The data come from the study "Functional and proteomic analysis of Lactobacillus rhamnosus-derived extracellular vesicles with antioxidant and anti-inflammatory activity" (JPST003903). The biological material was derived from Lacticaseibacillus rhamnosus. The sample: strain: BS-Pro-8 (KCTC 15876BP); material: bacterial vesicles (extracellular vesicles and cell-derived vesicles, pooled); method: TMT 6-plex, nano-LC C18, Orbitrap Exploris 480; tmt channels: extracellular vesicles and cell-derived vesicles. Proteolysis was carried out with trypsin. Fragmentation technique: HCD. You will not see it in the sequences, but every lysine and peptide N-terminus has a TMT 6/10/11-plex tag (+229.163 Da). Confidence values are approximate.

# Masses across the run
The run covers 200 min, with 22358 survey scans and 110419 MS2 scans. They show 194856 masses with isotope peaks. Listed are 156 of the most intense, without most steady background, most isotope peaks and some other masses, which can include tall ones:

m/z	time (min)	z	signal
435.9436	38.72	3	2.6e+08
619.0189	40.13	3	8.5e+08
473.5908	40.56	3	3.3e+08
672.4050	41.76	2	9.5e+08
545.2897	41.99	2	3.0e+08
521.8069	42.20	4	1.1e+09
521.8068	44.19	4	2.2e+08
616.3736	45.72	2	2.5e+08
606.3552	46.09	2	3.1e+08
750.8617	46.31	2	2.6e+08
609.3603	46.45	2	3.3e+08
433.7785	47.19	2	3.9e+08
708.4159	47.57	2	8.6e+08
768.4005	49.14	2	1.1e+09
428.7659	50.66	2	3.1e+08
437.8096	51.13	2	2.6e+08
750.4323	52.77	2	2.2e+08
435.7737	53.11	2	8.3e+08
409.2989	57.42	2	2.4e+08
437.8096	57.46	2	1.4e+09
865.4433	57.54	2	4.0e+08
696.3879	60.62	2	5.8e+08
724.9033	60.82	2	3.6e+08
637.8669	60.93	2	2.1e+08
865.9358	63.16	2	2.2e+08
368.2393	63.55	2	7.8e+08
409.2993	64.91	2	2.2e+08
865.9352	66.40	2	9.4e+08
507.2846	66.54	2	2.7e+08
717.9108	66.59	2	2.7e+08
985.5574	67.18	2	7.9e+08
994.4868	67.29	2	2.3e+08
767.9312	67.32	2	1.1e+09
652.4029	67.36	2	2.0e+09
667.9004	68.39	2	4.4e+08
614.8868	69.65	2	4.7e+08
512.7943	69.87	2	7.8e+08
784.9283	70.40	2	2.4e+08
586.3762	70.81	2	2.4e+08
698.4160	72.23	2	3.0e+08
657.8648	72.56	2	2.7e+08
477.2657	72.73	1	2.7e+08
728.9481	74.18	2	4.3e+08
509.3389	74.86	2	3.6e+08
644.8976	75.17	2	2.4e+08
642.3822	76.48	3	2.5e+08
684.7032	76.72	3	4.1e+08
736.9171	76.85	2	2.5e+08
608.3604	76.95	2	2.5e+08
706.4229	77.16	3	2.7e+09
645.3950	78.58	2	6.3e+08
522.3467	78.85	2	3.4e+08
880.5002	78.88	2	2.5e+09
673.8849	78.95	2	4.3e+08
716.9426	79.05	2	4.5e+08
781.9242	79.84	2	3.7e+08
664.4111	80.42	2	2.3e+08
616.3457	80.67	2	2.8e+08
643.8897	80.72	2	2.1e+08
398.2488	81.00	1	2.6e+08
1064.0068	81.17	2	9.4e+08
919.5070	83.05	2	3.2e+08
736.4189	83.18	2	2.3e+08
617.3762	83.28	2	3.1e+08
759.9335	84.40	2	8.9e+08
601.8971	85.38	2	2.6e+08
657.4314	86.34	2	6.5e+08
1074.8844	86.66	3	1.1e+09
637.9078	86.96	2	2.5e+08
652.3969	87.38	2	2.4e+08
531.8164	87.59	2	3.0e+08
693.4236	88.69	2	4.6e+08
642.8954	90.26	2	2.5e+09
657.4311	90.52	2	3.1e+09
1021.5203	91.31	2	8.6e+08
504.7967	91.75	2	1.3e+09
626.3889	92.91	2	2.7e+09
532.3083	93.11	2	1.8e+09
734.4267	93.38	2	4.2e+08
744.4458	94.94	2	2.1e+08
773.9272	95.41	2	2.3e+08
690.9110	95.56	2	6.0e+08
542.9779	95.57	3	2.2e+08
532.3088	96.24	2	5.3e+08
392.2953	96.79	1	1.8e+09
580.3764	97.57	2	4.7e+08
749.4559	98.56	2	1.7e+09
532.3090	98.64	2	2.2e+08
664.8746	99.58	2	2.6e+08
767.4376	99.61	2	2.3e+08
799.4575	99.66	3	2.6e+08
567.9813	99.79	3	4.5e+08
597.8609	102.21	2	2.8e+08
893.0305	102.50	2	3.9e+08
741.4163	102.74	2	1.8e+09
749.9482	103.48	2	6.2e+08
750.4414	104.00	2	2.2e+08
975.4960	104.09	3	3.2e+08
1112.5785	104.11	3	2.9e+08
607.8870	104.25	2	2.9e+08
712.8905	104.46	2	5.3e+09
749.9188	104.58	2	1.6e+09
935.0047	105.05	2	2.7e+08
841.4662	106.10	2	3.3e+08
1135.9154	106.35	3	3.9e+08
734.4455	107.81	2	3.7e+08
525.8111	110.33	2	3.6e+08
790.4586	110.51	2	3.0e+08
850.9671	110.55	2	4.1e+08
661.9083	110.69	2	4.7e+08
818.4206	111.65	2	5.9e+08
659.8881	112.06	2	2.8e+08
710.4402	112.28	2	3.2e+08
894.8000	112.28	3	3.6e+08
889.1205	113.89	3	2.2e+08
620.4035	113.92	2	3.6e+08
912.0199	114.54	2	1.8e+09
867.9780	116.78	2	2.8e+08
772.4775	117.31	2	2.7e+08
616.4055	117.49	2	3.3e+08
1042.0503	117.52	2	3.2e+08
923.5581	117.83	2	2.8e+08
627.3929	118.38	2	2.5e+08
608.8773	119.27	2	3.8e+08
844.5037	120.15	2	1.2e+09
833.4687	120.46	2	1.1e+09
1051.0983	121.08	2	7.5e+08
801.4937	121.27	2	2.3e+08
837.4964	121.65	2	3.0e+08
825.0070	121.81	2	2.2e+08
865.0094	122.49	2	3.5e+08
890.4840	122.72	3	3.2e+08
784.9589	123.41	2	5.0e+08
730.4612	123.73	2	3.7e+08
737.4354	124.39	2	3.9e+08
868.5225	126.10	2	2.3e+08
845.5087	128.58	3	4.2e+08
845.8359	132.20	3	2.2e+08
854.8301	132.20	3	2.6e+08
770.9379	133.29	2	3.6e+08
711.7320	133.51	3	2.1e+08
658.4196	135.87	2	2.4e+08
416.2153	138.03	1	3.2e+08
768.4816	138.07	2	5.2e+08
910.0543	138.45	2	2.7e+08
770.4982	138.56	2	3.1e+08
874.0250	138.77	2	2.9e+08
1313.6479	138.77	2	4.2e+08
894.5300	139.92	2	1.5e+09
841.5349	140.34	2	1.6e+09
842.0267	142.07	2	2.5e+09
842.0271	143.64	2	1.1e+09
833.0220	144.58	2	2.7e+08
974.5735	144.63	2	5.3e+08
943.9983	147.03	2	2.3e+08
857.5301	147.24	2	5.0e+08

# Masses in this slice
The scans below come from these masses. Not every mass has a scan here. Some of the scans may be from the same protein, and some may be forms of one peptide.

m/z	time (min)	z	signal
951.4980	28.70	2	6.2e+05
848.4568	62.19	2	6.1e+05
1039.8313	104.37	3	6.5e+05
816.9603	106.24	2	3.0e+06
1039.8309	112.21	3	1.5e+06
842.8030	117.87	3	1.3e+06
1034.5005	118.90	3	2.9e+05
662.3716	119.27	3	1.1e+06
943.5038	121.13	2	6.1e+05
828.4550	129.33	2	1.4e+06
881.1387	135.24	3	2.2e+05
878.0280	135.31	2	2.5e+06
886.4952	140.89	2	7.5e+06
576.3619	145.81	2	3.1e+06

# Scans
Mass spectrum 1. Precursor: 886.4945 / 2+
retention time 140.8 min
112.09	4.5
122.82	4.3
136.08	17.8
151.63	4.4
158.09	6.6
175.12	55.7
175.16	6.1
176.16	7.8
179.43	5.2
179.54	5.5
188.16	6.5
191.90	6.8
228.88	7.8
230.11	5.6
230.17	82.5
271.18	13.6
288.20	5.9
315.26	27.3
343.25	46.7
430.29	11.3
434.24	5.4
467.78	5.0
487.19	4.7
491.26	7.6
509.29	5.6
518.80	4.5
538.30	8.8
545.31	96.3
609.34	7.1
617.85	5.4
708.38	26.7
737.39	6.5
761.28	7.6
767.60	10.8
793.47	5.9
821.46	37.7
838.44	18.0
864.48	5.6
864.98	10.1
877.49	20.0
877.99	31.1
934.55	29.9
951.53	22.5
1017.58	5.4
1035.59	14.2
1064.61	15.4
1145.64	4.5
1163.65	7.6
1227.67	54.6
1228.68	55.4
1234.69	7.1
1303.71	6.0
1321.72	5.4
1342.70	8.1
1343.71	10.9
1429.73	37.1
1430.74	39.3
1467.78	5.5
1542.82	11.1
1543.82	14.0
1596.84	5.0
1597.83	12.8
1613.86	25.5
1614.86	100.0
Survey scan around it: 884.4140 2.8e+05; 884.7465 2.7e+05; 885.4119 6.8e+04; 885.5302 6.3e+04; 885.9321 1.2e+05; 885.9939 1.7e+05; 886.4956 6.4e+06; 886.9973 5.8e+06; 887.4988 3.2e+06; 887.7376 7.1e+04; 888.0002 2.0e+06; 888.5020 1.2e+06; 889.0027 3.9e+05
Matched peaks:
545.31,b_3
230.17,intact tag
175.12,y_1
1228.68,y_10 isotope
1227.67,y_10
343.25,b_1
1430.74,y_12 isotope
821.46,b_5
1429.73,y_12
877.99,precursor-H2O++ isotope
934.55,b_6
315.26,a_1
708.38,b_4
951.53,y_8
877.49,precursor-H2O++
838.44,y_7
136.08,Y immonium
1064.61,y_9
1035.59,b_7
271.18,y_2-NH3
430.29,b_2
1343.71,y_11 isotope
538.30,y_4
1342.70,y_11
1163.65,b_8
1234.69,b_9
609.34,y_5
158.09,y_1-NH3
737.39,y_6
1303.71,b_10-H2O
288.20,y_2
793.47,a_5
230.11,internal TQ
434.24,y_3-NH3
1321.72,b_10
1017.58,b_7-H2O
1145.64,b_8-H2O
112.09,R-NH3 immonium
Likeliest peptide: LSDYLLTQASYLR
Estimated probability: 99%
Source protein: ABC transporter permease (BWR10_02835, A0A508YXW1)

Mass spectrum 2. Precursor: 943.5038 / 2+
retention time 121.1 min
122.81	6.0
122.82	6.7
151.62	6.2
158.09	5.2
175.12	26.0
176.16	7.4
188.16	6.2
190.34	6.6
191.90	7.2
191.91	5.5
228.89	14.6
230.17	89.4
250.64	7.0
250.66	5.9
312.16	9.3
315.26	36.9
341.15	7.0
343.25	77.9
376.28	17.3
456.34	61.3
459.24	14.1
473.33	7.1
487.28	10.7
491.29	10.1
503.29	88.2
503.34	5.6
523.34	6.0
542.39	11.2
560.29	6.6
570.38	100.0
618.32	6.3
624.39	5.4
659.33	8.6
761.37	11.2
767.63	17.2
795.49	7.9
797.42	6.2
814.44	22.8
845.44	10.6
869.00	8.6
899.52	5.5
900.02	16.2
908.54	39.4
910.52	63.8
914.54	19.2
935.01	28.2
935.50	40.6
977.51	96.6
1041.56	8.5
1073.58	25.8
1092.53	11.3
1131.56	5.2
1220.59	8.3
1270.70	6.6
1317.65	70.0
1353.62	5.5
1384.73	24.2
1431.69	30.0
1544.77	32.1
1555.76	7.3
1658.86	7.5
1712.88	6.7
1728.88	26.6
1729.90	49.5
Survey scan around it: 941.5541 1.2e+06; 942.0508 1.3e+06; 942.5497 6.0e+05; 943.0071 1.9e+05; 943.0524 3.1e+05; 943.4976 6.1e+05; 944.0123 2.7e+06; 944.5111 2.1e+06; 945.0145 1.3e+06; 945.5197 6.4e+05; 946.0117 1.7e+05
Matched peaks:
230.17,intact tag
376.28,y_1
459.24,b_2
845.44,b_5
1041.56,y_7
560.29,b_3
523.34,y_2
624.39,y_3
1131.56,b_8
Likeliest peptide: NDTWVTANMTFK
Estimated probability: 90%
Source protein: DUF5067 domain-containing protein (E6L36_10015, A0A508YWS0)

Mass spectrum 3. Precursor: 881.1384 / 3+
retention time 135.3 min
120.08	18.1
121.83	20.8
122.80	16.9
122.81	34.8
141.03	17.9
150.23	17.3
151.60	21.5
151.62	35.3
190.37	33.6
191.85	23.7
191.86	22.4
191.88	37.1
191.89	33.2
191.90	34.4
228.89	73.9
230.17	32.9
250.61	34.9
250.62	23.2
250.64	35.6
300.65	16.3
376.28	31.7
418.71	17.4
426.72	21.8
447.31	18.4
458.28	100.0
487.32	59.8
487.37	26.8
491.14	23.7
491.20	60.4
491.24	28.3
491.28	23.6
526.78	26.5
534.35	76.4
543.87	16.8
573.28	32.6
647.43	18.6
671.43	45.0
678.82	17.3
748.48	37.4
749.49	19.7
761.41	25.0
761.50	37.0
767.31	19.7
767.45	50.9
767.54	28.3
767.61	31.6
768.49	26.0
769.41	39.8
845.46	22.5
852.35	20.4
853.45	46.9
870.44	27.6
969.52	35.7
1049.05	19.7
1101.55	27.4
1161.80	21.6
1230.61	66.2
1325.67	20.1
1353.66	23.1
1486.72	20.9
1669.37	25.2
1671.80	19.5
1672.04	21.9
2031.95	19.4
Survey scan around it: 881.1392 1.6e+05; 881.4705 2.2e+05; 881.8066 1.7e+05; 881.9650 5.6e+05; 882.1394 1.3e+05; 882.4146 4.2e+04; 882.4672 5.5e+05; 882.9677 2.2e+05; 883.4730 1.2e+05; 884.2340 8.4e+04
Matched peaks:
534.35,y_3
769.41,b_5
748.48,y_5
969.52,b_7
230.17,intact tag
573.28,b_3
376.28,y_1
870.44,b_6
647.43,y_4
120.08,F immonium
Likeliest peptide: NDNPVTVTFENASFQTIGTK
Estimated probability: 90%
Source protein: DUF5067 domain-containing protein (E6L36_10015, A0A508YWS0)

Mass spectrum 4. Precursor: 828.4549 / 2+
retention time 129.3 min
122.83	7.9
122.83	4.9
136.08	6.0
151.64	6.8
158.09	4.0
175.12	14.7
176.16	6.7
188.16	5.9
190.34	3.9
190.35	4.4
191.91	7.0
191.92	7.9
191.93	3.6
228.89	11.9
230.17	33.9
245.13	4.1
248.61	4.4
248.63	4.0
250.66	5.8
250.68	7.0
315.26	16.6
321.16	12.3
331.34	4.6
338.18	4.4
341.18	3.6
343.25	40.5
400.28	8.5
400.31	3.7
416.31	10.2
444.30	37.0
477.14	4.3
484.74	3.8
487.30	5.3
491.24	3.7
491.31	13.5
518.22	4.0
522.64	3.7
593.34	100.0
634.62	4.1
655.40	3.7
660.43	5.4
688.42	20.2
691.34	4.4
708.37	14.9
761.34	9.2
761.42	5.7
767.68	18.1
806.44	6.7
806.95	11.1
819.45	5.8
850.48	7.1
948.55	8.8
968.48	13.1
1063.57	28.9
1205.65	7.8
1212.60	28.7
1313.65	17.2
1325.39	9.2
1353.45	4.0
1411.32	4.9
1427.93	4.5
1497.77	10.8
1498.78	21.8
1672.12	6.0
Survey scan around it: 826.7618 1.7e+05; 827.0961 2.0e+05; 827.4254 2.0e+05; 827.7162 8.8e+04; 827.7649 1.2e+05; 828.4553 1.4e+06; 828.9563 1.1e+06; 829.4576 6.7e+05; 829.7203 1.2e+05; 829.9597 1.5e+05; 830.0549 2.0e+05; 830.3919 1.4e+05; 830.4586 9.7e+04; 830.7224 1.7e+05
Matched peaks:
593.34,y_5
343.25,b_1
444.30,b_2
230.17,intact tag
1063.57,b_7
1212.60,y_10
688.42,b_4
1313.65,y_11
315.26,a_1
708.37,y_6
175.12,y_1
968.48,y_8
321.16,y_2-NH3
416.31,a_2
948.55,b_6
1205.65,b_9
136.08,Y immonium
819.45,precursor-H2O++
660.43,a_4
691.34,y_6-NH3
338.18,y_2
245.13,internal PF
518.22,internal PYN[Deamidated]AA
158.09,y_1-NH3
484.74,y_8++
Likeliest peptide: LTPFPYN[Deamidated]AAIYR
Estimated probability: 99%
Source protein: ABC transporter permease (BWR10_02835, A0A508YXW1)

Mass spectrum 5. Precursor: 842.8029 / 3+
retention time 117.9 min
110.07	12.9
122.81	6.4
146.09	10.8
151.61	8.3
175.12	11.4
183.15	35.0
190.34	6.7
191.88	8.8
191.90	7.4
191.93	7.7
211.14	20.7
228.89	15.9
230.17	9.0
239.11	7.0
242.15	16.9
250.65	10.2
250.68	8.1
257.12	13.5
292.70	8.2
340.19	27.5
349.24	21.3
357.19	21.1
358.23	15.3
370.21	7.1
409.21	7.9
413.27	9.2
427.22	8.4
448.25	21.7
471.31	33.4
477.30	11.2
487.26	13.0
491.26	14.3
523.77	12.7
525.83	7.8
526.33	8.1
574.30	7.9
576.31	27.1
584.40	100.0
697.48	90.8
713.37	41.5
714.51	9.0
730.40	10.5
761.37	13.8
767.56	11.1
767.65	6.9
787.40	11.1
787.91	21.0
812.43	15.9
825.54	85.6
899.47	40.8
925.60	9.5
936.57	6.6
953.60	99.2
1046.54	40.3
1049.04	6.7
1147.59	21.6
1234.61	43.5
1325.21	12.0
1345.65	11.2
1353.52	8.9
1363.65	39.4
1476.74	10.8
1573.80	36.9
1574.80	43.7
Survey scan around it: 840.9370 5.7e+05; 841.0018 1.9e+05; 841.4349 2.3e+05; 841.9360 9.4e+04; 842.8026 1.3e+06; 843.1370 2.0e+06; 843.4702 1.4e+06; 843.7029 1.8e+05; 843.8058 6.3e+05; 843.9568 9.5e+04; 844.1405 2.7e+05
Matched peaks:
584.40,b_3
953.60,b_6
697.48,b_4
825.54,b_5
1574.80,y_14 isotope
1234.61,y_11
713.37,y_6
899.47,y_8
1046.54,y_9
1363.65,y_12
1573.80,y_14
183.15,internal PL-CO
471.31,b_2
340.19,internal PLE
576.31,y_5
448.25,y_4
1147.59,y_10
357.19,y_6++
787.91,y_14++ isotope
211.14,internal PL
242.15,internal LQ
812.43,y_7
358.23,b_1
257.12,internal QQ
110.07,H immonium
523.77,y_9++
175.12,y_1
1345.65,y_12-H2O
787.40,y_14++
1476.74,y_13
925.60,a_6
230.17,intact tag
427.22,internal PLES
574.30,y_10++
370.21,internal LQQ
936.57,b_6-NH3
Likeliest peptide: QLLLQQPLESTFSVHQTTAR
Estimated probability: 99%
Source protein: ABC transporter permease (BWR10_02835, A0A508YXW1)

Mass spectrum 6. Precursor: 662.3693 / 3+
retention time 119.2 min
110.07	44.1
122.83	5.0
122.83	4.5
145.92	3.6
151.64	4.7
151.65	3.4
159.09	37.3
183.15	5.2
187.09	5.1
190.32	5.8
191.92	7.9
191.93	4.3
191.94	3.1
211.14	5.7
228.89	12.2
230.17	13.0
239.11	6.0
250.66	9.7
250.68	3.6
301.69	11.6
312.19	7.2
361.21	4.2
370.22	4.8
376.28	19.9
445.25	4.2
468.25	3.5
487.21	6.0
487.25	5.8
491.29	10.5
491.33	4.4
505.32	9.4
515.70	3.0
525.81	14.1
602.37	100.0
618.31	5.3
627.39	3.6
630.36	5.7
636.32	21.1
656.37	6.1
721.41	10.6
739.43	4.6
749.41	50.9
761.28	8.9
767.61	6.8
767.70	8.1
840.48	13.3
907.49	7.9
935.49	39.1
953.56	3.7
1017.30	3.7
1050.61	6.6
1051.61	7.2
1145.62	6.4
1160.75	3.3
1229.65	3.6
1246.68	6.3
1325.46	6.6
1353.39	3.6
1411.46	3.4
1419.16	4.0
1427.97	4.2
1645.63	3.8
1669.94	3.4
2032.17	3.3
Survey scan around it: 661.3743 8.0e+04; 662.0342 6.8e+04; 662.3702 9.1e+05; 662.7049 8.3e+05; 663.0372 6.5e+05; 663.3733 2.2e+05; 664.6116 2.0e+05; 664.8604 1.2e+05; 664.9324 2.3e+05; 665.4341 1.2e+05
Matched peaks:
602.37,y_3
749.41,b_5
110.07,H immonium
935.49,b_6
159.09,W immonium
636.32,b_4
376.28,y_1
525.81,y_7++
840.48,y_5
230.17,intact tag
301.69,y_3++
721.41,y_4-H2O
505.32,y_2
907.49,a_6
312.19,internal PLT
1051.61,y_7 isotope
1050.61,y_7
1145.62,b_8
1246.68,b_9
656.37,precursor-H2O+++
239.11,internal TH
211.14,internal PL
618.31,b_4-H2O
183.15,internal PL-CO
370.22,y_4++
739.43,y_4
361.21,y_4-H2O++
953.56,y_6
Likeliest peptide: SMSTLWPLTHPEK
Estimated probability: 98%
Source protein: ABC transporter permease (BWR10_02835, A0A508YXW1)

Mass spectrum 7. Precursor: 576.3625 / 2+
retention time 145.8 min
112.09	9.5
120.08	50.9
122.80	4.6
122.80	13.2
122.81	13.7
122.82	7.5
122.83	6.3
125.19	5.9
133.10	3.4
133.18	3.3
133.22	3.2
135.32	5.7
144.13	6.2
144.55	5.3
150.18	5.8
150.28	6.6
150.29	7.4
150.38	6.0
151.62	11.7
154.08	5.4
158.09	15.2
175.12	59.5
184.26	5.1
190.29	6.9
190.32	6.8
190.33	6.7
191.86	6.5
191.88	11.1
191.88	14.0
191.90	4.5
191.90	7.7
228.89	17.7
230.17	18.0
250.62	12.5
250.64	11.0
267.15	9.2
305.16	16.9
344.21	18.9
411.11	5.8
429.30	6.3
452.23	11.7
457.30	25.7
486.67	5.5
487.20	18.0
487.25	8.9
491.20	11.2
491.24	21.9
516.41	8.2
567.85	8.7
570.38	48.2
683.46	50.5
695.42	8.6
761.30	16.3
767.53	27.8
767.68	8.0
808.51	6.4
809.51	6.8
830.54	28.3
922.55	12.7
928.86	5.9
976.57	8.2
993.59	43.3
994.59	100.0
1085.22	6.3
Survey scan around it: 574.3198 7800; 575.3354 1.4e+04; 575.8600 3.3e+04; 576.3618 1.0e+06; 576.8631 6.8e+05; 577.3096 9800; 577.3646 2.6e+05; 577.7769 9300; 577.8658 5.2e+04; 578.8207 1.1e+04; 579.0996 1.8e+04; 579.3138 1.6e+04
Matched peaks:
175.12,y_1
120.08,F immonium
683.46,b_4
570.38,b_3
830.54,b_5
457.30,b_2
344.21,b_1
230.17,intact tag
305.16,y_2-NH3
158.09,y_1-NH3
452.23,y_3-NH3
112.09,R-NH3 immonium
695.42,y_5
808.51,y_6
429.30,a_2
Likeliest peptide: NLLLFFR
Estimated probability: 99%
Source protein: ABC transporter permease (BWR10_02835, A0A508YXW1)

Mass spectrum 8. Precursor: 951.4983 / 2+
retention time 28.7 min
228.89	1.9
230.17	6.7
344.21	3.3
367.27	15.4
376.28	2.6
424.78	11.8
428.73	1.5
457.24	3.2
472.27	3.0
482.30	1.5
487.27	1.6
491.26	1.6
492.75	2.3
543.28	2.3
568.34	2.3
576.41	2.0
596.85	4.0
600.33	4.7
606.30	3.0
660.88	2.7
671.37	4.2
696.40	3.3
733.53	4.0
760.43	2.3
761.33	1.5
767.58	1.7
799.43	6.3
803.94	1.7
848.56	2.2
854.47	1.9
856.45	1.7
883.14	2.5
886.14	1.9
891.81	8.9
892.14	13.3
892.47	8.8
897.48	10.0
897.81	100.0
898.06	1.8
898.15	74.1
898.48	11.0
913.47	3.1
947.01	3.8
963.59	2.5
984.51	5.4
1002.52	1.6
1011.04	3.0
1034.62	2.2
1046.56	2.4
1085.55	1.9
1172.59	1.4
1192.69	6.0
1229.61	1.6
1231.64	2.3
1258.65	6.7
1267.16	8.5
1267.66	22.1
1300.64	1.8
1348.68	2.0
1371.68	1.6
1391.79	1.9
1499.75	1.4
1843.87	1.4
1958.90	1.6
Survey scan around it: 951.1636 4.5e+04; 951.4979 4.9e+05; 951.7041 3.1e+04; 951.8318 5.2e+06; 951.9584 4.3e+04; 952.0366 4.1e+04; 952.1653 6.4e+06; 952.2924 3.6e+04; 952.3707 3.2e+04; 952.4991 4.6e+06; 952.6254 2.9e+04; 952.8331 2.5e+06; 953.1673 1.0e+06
Matched peaks:
230.17,intact tag
344.21,b_1
376.28,y_1
Likeliest peptide: NDTWVTANM[Oxidation]TFK
Estimated probability: 60%
Alternative assignments: none of these, 40%
Source protein: DUF5067 domain-containing protein (E6L36_10015, A0A508YWS0), if the peptide is right

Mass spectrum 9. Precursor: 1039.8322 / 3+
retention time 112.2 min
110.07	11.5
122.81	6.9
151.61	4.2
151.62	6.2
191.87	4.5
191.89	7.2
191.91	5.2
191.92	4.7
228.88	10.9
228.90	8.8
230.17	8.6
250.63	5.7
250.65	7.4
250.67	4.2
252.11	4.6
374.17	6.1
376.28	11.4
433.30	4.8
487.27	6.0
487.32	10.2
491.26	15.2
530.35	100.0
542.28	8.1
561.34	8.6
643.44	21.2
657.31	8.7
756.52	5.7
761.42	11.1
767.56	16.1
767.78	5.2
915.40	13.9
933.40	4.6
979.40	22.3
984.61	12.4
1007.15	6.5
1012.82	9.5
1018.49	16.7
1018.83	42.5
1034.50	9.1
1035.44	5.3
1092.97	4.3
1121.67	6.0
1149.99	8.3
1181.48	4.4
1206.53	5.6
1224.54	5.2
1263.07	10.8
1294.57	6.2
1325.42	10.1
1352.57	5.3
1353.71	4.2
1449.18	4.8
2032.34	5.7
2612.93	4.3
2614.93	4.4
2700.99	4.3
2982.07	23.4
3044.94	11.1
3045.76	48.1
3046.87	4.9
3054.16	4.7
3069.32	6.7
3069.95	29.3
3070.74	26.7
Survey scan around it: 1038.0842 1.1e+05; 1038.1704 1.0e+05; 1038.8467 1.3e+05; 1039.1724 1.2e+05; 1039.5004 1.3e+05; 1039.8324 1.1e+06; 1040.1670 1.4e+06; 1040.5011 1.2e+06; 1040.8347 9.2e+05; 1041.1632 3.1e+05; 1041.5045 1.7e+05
Matched peaks:
530.35,y_3
1018.83,precursor-CH4SO+++ isotope
979.40,b_7
643.44,y_4
1018.49,precursor-CH4SO+++
915.40,b_7-CH4SO
984.61,y_7
110.07,H immonium
376.28,y_1
657.31,b_4-CH4SO
230.17,intact tag
561.34,y_8++
542.28,b_3-CH4SO
1294.57,b_21++
374.17,internal PFE
1121.67,y_8
756.52,y_5
1352.57,b_10
433.30,y_2
1181.48,b_19++
Likeliest peptide: M[Oxidation]NDDGSNPFEAQENAMHNNLLPGK
Estimated probability: 90%
Source protein: DUF5067 domain-containing protein (E6L36_10015, A0A508YWS0)

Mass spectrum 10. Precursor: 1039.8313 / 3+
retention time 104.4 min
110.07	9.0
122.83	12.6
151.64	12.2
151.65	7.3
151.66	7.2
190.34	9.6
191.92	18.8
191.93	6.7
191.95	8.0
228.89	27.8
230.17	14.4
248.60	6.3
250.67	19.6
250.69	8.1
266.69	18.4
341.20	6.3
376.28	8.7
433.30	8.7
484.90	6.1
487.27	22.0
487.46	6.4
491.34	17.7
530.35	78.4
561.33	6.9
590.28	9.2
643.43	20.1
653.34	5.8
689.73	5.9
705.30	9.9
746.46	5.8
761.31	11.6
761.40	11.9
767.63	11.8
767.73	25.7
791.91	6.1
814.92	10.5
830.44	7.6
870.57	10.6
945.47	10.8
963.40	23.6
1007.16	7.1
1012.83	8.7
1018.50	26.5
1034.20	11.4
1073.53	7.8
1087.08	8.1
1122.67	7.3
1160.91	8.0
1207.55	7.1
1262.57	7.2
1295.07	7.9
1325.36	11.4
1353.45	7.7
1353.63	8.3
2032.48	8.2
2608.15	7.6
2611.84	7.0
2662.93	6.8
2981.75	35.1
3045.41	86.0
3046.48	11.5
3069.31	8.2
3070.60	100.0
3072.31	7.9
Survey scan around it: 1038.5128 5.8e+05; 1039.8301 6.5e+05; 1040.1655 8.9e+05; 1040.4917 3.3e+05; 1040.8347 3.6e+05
The same precursor as scan 9, but 8 min earlier. A modification may sit on another residue here, which would move the fragments between the two sites. Shared peaks include that scan's y_1, y_2, y_3, y_4 and y_8++.
Matched peaks:
530.35,y_3
1018.50,precursor-CH4SO+++
963.40,b_7
643.43,y_4
230.17,intact tag
870.57,y_6
705.30,b_4
590.28,b_3
110.07,H immonium
376.28,y_1
433.30,y_2
561.33,y_8++
791.91,y_12++
Likeliest peptide: MNDDGSNPFEAQENAM[Oxidation]HNNLLPGK
Estimated probability: 90%
Source protein: DUF5067 domain-containing protein (E6L36_10015, A0A508YWS0)

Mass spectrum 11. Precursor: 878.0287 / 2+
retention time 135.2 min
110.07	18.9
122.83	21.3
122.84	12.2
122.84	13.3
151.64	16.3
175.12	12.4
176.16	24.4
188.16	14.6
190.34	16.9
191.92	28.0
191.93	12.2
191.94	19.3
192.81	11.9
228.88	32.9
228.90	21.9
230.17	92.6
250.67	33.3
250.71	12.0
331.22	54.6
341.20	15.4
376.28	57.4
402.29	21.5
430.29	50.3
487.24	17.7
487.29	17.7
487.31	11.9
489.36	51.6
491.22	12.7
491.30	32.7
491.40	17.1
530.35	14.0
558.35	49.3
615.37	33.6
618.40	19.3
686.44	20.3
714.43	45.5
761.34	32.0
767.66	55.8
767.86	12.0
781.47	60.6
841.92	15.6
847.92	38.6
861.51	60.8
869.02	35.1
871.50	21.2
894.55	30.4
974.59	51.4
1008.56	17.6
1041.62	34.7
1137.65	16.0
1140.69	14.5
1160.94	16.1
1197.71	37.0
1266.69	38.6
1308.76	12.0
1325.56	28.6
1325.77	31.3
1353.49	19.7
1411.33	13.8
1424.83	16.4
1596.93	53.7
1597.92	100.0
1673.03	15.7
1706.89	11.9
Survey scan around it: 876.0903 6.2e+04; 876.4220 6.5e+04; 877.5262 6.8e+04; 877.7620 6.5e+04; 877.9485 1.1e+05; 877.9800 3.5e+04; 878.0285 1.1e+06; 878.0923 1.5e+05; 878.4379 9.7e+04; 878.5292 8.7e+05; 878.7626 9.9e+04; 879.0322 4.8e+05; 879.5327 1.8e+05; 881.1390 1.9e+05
Matched peaks:
230.17,intact tag
861.51,b_6
781.47,y_4
376.28,y_1
331.22,b_1
489.36,y_2
974.59,b_7
430.29,b_2
558.35,b_3
714.43,b_5
1266.69,b_9
1197.71,y_8
869.02,precursor-H2O++
1041.62,y_6
615.37,b_4
1325.77,y_9
894.55,y_5
402.29,a_2
686.44,a_5
618.40,y_3
1424.83,y_10
1137.65,b_8
1140.69,y_7
530.35,a_3
Likeliest peptide: TVQGVFIYELK
Estimated probability: 99%
Source protein: DUF5067 domain-containing protein (E6L36_10015, A0A508YWS0)

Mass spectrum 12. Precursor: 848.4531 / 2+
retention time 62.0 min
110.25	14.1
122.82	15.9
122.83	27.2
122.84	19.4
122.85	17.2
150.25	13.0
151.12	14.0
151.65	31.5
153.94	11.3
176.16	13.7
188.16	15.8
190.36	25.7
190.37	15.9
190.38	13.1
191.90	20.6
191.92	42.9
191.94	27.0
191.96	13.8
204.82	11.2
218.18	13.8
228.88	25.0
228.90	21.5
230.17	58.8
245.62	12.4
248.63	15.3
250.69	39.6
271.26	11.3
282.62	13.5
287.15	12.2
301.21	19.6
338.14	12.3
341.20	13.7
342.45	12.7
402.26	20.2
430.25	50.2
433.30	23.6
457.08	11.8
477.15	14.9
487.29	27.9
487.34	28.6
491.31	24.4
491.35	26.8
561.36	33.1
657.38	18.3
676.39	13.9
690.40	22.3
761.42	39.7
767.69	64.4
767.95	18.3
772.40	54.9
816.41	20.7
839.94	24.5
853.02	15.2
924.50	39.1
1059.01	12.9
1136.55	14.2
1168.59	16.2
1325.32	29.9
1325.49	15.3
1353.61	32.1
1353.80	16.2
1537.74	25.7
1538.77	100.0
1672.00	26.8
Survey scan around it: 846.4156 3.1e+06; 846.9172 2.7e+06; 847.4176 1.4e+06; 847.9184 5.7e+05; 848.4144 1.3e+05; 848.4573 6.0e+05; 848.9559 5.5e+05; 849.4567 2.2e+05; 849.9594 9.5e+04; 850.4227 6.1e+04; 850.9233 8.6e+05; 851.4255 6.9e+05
Matched peaks:
230.17,intact tag
772.40,b_5
430.25,b_2
924.50,y_6
561.36,y_3
839.94,precursor-NH3++
433.30,y_2
690.40,y_4
402.26,a_2
301.21,b_1
657.38,b_4
Likeliest peptide: AEVQDAYEQGK
Estimated probability: 99%
Source protein: DUF5067 domain-containing protein (E6L36_10015, A0A508YWS0)

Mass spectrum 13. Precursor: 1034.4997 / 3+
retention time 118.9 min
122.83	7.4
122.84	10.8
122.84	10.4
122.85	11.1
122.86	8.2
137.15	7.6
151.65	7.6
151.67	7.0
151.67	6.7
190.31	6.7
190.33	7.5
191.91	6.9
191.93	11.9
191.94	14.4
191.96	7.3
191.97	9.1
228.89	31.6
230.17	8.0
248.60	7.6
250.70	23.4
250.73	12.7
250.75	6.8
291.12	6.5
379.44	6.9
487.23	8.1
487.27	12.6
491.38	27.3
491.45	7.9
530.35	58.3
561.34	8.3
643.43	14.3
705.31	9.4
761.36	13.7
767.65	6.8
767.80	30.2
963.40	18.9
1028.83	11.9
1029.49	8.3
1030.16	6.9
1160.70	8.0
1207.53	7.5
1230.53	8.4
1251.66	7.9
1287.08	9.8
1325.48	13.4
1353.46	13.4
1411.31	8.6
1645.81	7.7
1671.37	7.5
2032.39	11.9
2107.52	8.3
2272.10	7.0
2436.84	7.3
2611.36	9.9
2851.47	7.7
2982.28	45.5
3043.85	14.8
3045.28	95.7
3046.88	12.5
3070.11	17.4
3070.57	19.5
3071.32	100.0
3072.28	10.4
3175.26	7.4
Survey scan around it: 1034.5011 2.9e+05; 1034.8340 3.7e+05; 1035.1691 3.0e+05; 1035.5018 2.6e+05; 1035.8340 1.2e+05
Against scan 10, the neutral mass is about 15.99 Da lighter. The peaks in common include that scan's b_4, b_7, y_3, y_4 and y_8++.
Matched peaks:
530.35,y_3
963.40,b_7
643.43,y_4
1028.83,precursor-NH3+++
705.31,b_4
561.34,y_8++
230.17,intact tag
1207.53,b_9
Likeliest peptide: MNDDGSNPFEAQENAMHNNLLPGK
Estimated probability: 90%
Source protein: DUF5067 domain-containing protein (E6L36_10015, A0A508YWS0)

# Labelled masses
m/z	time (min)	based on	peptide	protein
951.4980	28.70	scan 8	NDTWVTANM[Oxidation]TFK (uncertain)	DUF5067 domain-containing protein (A0A508YWS0), if the peptide is right
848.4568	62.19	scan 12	AEVQDAYEQGK	DUF5067 domain-containing protein (A0A508YWS0)
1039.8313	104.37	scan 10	MNDDGSNPFEAQENAM[Oxidation]HNNLLPGK	DUF5067 domain-containing protein (A0A508YWS0)
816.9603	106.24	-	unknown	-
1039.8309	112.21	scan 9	M[Oxidation]NDDGSNPFEAQENAMHNNLLPGK	DUF5067 domain-containing protein (A0A508YWS0)
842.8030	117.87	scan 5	QLLLQQPLESTFSVHQTTAR	ABC transporter permease (A0A508YXW1)
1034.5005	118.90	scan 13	MNDDGSNPFEAQENAMHNNLLPGK	DUF5067 domain-containing protein (A0A508YWS0)
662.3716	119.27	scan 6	SMSTLWPLTHPEK	ABC transporter permease (A0A508YXW1)
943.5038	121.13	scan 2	NDTWVTANMTFK	DUF5067 domain-containing protein (A0A508YWS0)
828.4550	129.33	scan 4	LTPFPYN[Deamidated]AAIYR	ABC transporter permease (A0A508YXW1)
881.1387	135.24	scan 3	NDNPVTVTFENASFQTIGTK	DUF5067 domain-containing protein (A0A508YWS0)
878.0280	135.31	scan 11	TVQGVFIYELK	DUF5067 domain-containing protein (A0A508YWS0)
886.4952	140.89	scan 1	LSDYLLTQASYLR	ABC transporter permease (A0A508YXW1)
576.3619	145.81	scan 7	NLLLFFR	ABC transporter permease (A0A508YXW1)

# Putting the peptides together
- Scans 1, 4, 5, 6 and 7: 5 peptides of ABC transporter permease (BWR10_02835, A0A508YXW1). These scans cover residues 8-14, 40-52, 87-99 and 205-236 of its 288 residues.
- Scans 2, 3, 9, 10, 11, 12 and 13: 5 peptides of DUF5067 domain-containing protein (E6L36_10015, A0A508YWS0). These scans cover residues 60-71, 75-85 and 131-185 of its 190 residues. Scan 8 may belong here too.